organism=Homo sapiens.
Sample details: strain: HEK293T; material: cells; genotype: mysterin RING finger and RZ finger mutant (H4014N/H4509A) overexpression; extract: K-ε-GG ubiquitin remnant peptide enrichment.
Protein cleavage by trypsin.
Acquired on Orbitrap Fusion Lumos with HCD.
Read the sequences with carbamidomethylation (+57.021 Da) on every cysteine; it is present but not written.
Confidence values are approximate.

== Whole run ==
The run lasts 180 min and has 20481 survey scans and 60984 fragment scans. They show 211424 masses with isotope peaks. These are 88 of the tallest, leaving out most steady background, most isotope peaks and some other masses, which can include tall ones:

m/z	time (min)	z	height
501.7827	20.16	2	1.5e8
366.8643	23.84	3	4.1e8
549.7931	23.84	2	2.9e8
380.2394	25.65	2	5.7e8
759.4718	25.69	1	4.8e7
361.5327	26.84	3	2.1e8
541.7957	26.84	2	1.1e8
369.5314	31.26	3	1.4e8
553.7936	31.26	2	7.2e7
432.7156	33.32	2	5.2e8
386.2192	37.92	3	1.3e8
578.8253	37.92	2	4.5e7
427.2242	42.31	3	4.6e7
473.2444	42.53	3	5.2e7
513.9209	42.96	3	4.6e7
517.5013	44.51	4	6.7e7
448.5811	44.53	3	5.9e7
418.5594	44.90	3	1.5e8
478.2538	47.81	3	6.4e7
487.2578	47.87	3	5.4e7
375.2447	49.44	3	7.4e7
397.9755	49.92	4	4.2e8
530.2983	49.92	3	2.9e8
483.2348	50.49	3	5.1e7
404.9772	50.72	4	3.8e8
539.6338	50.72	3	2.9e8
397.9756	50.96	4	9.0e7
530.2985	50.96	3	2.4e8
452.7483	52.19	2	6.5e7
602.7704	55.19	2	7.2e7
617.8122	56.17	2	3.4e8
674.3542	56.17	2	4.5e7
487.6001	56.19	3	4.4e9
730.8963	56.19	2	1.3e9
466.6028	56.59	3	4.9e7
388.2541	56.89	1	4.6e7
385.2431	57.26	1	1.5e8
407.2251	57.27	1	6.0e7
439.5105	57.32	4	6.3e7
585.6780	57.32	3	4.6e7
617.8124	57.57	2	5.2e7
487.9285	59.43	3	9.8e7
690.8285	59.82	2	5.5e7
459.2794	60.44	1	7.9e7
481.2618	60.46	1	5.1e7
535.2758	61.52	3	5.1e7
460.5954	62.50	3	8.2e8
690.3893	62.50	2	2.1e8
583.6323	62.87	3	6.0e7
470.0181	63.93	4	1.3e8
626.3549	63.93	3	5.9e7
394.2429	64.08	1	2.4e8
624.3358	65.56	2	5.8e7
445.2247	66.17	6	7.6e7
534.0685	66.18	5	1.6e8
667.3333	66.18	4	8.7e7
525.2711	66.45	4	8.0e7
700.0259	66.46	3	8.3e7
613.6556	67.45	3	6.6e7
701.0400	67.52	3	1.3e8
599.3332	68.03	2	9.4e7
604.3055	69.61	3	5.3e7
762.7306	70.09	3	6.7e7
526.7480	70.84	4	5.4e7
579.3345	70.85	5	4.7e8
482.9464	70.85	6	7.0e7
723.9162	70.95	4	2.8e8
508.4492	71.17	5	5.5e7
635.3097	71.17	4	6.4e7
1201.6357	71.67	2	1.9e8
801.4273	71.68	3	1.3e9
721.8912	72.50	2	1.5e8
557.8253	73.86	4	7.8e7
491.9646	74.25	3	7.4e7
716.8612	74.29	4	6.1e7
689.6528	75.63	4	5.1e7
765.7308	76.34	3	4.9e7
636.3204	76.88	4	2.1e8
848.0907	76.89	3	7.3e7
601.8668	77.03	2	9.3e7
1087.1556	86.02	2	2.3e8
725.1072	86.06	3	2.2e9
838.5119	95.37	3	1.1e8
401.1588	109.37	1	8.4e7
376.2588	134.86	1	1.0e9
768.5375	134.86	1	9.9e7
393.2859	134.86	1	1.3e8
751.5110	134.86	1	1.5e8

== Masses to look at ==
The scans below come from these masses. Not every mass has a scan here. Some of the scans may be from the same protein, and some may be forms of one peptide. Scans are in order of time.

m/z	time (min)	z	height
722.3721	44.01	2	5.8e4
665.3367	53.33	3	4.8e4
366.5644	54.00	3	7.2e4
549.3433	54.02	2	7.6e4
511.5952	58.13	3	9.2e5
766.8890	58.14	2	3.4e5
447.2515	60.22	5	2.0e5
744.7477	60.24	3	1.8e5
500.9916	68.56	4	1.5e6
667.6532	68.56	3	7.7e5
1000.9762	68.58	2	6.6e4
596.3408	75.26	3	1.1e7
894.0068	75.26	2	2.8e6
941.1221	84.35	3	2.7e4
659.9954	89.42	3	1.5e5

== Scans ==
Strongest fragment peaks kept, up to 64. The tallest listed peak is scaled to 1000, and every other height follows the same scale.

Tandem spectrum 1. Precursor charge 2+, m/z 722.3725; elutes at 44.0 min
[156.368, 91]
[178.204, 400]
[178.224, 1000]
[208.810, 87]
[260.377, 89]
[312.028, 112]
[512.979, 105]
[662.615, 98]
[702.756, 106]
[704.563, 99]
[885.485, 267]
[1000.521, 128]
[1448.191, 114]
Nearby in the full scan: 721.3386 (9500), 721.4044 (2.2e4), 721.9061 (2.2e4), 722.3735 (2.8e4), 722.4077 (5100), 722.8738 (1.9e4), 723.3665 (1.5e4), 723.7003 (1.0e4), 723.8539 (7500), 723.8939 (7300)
Fragment matches:
y7: 885.485
y8: 1000.521
Best candidate: MLQADPNK(+114.04)VSAR 60%
From: RNA-splicing ligase RtcB homolog (RTCB, Q9Y3I0), if the peptide is right

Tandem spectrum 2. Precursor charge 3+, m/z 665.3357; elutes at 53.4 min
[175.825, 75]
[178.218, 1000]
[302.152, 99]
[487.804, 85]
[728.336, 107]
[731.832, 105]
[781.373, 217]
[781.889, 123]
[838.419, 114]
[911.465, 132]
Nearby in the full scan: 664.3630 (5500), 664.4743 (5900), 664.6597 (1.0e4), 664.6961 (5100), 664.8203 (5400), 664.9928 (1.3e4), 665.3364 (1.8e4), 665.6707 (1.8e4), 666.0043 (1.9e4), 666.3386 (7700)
Fragment matches:
y11²⁺: 781.373
y13²⁺: 911.465
b12²⁺: 781.889
b3-H2O: 302.152
Best candidate: ATFLVISHYQCK(+114.04)EQR 60%
From: Ras-related GTP-binding protein A (RRAGA, Q7L523) (or a close relative), if the peptide is right

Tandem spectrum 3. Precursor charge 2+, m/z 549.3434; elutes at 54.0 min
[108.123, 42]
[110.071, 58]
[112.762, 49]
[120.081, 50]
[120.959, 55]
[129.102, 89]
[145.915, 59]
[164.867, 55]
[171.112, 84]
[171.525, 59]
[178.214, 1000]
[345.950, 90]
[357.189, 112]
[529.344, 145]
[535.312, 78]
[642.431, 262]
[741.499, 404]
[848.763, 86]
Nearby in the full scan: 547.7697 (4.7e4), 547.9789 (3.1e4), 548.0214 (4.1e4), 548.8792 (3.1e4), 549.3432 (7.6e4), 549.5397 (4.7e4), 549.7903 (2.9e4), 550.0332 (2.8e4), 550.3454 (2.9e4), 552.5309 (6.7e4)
Fragment matches:
y5: 529.344
y6: 642.431
y7: 741.499
b2: 357.189
Best candidate: NK(+114.04)VLAGILR 90%
From: Gem-associated protein 4 (GEMIN4, P57678)

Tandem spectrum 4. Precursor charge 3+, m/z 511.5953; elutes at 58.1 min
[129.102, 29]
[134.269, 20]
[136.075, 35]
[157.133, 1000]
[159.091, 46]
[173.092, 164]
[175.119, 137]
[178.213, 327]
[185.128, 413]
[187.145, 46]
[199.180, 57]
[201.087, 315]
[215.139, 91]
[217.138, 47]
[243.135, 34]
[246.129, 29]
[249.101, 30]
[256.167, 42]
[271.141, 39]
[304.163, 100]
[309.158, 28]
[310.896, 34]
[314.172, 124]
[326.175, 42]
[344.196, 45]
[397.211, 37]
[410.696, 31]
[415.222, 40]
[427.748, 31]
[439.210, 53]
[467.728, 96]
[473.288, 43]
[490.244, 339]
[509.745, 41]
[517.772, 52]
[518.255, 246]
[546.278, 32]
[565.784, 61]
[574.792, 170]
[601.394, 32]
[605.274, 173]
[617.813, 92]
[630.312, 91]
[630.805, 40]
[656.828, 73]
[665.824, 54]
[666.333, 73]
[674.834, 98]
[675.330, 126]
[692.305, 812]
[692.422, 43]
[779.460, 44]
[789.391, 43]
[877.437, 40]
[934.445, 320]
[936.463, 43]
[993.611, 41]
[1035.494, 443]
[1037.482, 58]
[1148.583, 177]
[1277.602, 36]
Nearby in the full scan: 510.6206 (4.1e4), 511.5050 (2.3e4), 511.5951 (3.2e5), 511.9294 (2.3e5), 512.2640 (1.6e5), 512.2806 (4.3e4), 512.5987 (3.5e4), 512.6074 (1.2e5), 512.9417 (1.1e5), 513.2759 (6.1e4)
Fragment matches:
y1: 175.119
y2: 304.163
y3: 490.244
y4: 605.274
y5: 692.305
y6: 934.445
y6²⁺: 467.728
y7: 1035.494
y7²⁺: 518.255
y8: 1148.583
y8²⁺: 574.792
y9: 1277.602
y10²⁺: 674.834
b2: 185.128
b3: 256.167
y7-NH3²⁺: 509.745
y8-H2O²⁺: 565.784
y9-H2O²⁺: 630.312
y9-NH3²⁺: 630.805
y10-H2O²⁺: 665.824
a2: 157.133
AE-CO internal: 173.092
LT-CO internal: 187.145
AE internal: 201.087
LT internal: 215.139
EL internal: 243.135
LAE internal: 314.172
TK(+114.04) internal: 344.196
AELT internal: 415.222
imm. W: 159.091
y10²⁺ iso1: 675.330
Best candidate: ALAELTK(+114.04)SDWER 99%
From: Gem-associated protein 4 (GEMIN4, P57678)

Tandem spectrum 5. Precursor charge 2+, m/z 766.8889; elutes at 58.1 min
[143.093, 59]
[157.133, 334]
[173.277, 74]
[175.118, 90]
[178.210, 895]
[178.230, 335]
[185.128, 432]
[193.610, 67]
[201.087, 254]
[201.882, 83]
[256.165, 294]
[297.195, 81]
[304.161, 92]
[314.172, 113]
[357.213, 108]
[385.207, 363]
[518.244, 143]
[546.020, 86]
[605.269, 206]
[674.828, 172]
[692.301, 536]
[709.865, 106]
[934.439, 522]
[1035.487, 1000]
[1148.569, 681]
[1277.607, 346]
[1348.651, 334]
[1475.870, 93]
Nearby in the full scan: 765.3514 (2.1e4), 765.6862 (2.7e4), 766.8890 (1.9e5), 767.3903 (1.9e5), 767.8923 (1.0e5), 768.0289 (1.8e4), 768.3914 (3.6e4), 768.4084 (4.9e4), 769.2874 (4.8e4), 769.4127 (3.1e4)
The same neutral mass as scan 4, in a different charge state and at about the same time. Shared peaks include scan 4's y4, y5, y6, y7, y7²⁺, y8, y9 and y10²⁺.
Fragment matches:
y1: 175.118
y2: 304.161
y4: 605.269
y5: 692.301
y6: 934.439
y7: 1035.487
y7²⁺: 518.244
y8: 1148.569
y9: 1277.607
y10: 1348.651
y10²⁺: 674.828
b2: 185.128
b3: 256.165
b4: 385.207
a2: 157.133
a4: 357.213
AE internal: 201.087
LAE internal: 314.172
Best candidate: ALAELTK(+114.04)SDWER 99%
From: Gem-associated protein 4 (GEMIN4, P57678)

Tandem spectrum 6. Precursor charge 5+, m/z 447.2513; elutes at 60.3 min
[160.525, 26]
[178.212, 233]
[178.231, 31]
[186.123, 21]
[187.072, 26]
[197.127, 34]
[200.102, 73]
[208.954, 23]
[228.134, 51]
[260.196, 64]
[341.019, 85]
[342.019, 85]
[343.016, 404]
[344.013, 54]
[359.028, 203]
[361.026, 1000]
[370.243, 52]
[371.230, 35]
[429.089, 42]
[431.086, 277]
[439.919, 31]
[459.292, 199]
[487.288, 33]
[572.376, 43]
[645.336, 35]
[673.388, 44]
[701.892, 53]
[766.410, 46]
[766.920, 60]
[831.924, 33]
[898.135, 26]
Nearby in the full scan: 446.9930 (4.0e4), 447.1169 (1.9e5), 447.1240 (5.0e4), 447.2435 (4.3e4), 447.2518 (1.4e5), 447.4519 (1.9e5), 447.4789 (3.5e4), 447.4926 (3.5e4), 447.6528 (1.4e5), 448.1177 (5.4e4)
Fragment matches:
y2: 260.196
y4: 459.292
y5: 572.376
b2: 228.134
b10²⁺: 673.388
b11²⁺: 701.892
b12²⁺: 766.410
y3-H2O: 370.243
y3-NH3: 371.230
Best candidate: VQQMHRPK(+114.04)LIGEELAQLK 90%
From: Ataxin-3 (ATXN3, P54252)

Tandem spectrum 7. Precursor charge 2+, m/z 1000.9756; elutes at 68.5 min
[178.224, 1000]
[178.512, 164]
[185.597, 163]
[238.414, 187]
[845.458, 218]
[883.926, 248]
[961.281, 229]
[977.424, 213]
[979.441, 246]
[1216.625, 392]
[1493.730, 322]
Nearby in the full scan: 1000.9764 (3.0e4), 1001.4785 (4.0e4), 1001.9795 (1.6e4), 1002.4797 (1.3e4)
Fragment matches:
y6: 845.458
y8: 1216.625
y10: 1493.730
y12²⁺: 883.926
Best candidate: SFICNYK(+114.04)EHWFTVR 90%
From: Ataxin-3 (ATXN3, P54252)

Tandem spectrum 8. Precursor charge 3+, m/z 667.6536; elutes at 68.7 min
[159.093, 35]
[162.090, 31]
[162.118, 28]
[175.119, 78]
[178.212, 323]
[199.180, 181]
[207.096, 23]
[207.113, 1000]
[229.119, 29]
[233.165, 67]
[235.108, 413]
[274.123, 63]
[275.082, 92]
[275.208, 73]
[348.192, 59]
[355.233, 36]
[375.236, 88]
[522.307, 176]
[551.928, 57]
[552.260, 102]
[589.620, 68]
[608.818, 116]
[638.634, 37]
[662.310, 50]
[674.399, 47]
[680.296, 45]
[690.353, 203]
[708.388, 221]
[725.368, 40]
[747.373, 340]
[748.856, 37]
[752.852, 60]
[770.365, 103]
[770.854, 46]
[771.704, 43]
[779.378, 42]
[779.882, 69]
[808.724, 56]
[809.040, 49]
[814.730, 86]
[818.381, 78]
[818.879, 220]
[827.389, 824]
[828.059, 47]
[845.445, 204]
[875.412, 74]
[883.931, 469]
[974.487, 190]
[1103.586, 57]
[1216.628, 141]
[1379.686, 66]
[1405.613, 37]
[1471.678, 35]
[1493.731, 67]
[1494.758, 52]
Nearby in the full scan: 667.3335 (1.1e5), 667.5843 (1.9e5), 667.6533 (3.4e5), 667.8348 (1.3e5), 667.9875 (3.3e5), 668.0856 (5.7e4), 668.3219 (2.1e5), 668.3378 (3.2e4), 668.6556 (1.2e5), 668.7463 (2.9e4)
The same neutral mass as scan 7, at another charge and at about the same time. The peaks in common include scan 7's y6, y8, y10 and y12²⁺.
Fragment matches:
y1: 175.119
y3: 375.236
y4: 522.307
y5: 708.388
y6: 845.445
y7: 974.487
y8: 1216.628
y8²⁺: 608.818
y9: 1379.686
y9²⁺: 690.353
y10: 1493.731
y10²⁺: 747.373
y11²⁺: 827.389
y11³⁺: 551.928
y12²⁺: 883.931
y12³⁺: 589.620
b2: 235.108
b3: 348.192
y11-H2O²⁺: 818.381
y11-NH3²⁺: 818.879
y12-NH3²⁺: 875.412
a2: 207.113
IC internal: 274.123
CN internal: 275.082
imm. W: 159.093
y11³⁺ iso1: 552.260
Best candidate: SFICNYK(+114.04)EHWFTVR 99%
From: Ataxin-3 (ATXN3, P54252)

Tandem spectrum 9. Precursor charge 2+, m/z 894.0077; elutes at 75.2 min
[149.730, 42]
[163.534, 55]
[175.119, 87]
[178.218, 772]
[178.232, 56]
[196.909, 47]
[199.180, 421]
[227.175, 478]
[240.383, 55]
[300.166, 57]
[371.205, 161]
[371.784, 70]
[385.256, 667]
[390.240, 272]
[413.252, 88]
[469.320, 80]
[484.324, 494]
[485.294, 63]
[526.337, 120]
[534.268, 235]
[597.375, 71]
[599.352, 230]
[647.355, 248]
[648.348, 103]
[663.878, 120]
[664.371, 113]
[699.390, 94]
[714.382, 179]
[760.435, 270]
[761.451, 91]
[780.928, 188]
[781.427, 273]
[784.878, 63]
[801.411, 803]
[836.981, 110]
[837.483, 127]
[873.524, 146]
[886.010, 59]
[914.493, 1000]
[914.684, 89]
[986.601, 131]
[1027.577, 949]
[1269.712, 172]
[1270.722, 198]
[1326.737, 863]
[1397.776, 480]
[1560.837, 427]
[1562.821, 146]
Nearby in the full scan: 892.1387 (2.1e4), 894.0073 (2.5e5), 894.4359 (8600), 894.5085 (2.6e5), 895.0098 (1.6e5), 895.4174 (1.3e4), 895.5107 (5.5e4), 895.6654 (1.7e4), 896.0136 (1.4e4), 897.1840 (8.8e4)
Fragment matches:
y1: 175.119
y3: 385.256
y4: 484.324
y5: 599.352
y6: 714.382
y7: 801.411
y8: 914.493
y9: 1027.577
y10: 1269.712
y11: 1326.737
y11²⁺: 663.878
y12: 1397.776
y12²⁺: 699.390
y13: 1560.837
y13²⁺: 780.928
b2: 227.175
b3: 390.240
b6: 760.435
b7: 873.524
b8: 986.601
b8-NH3²⁺: 485.294
a2: 199.180
GK(+114.04) internal: 300.166
AGK(+114.04) internal: 371.205
GK(+114.04)I internal: 413.252
GK(+114.04)IL internal: 526.337
YAGK(+114.04) internal: 534.268
y13²⁺ iso1: 781.427
y10 iso1: 1270.722
Best candidate: LIYAGK(+114.04)ILSDDVPIR 99%
From: UV excision repair protein RAD23 homolog A (RAD23A, P54725)

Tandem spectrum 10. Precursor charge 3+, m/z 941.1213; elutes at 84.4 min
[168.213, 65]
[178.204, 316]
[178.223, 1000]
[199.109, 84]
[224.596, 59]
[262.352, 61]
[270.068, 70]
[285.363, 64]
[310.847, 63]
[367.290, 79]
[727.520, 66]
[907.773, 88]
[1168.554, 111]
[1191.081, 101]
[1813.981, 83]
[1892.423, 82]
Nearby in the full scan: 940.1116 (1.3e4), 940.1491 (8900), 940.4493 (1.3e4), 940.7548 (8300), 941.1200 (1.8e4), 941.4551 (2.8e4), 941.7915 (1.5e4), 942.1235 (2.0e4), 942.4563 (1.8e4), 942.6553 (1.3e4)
Fragment matches:
y10: 1168.554
y19²⁺: 1191.081
b2: 199.109
Best candidate: TPELNLDQFHDK(+114.04)TPYTIMFGPDK 55%
From: Calnexin (CANX, P27824), if the peptide is right

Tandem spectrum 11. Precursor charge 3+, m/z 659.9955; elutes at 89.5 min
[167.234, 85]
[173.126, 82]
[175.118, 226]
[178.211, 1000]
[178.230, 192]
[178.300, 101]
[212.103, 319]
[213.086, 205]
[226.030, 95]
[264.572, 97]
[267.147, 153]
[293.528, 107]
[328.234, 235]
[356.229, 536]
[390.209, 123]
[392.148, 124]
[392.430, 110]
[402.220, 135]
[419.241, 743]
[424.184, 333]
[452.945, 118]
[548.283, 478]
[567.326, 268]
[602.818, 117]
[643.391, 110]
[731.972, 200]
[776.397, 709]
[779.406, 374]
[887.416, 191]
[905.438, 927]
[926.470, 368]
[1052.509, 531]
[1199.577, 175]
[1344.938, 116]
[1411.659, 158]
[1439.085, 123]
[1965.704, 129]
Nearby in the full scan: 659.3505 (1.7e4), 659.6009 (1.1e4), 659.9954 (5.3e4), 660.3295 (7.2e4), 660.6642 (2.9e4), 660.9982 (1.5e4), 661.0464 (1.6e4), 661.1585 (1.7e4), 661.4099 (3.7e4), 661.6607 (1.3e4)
Fragment matches:
y1: 175.118
y3: 419.241
y4: 548.283
y6: 776.397
y7: 905.438
y8: 1052.509
y9: 1199.577
y11: 1411.659
b2: 356.229
b4: 567.326
b6: 779.406
b6²⁺: 390.209
b7: 926.470
a2: 328.234
PN internal: 212.103
PD internal: 213.086
FED internal: 392.148
PNPD internal: 424.184
Best candidate: K(+114.04)IPNPDFFEDLEPFR 99%
From: Calnexin (CANX, P27824)

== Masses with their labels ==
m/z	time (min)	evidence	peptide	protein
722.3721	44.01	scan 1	MLQADPNK(+114.04)VSAR (uncertain)	RTCB, if the peptide is right
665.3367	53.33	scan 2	ATFLVISHYQCK(+114.04)EQR (uncertain)	RRAGA (or a close relative), if the peptide is right
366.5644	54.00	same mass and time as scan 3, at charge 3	NK(+114.04)VLAGILR	GEMIN4
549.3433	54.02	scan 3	NK(+114.04)VLAGILR	GEMIN4
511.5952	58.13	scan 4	ALAELTK(+114.04)SDWER	GEMIN4
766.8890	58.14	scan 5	ALAELTK(+114.04)SDWER	GEMIN4
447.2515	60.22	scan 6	VQQMHRPK(+114.04)LIGEELAQLK	ATXN3
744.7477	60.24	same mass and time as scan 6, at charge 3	VQQMHRPK(+114.04)LIGEELAQLK	ATXN3
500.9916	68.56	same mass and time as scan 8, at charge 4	SFICNYK(+114.04)EHWFTVR	ATXN3
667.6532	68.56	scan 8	SFICNYK(+114.04)EHWFTVR	ATXN3
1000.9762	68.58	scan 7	SFICNYK(+114.04)EHWFTVR	ATXN3
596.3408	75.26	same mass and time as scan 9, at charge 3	LIYAGK(+114.04)ILSDDVPIR	RAD23A
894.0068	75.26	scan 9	LIYAGK(+114.04)ILSDDVPIR	RAD23A
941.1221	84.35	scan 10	TPELNLDQFHDK(+114.04)TPYTIMFGPDK (uncertain)	CANX, if the peptide is right
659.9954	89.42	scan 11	K(+114.04)IPNPDFFEDLEPFR	CANX

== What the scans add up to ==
- Scans 3, 4 and 5: 2 peptides of Gem-associated protein 4 (GEMIN4, P57678). These scans cover residues 30-41 and 496-504 of its 1058 residues.
- Scans 6, 7 and 8: 2 peptides of Ataxin-3 (ATXN3, P54252). These scans cover residues 111-124 and 183-200 of its 361 residues.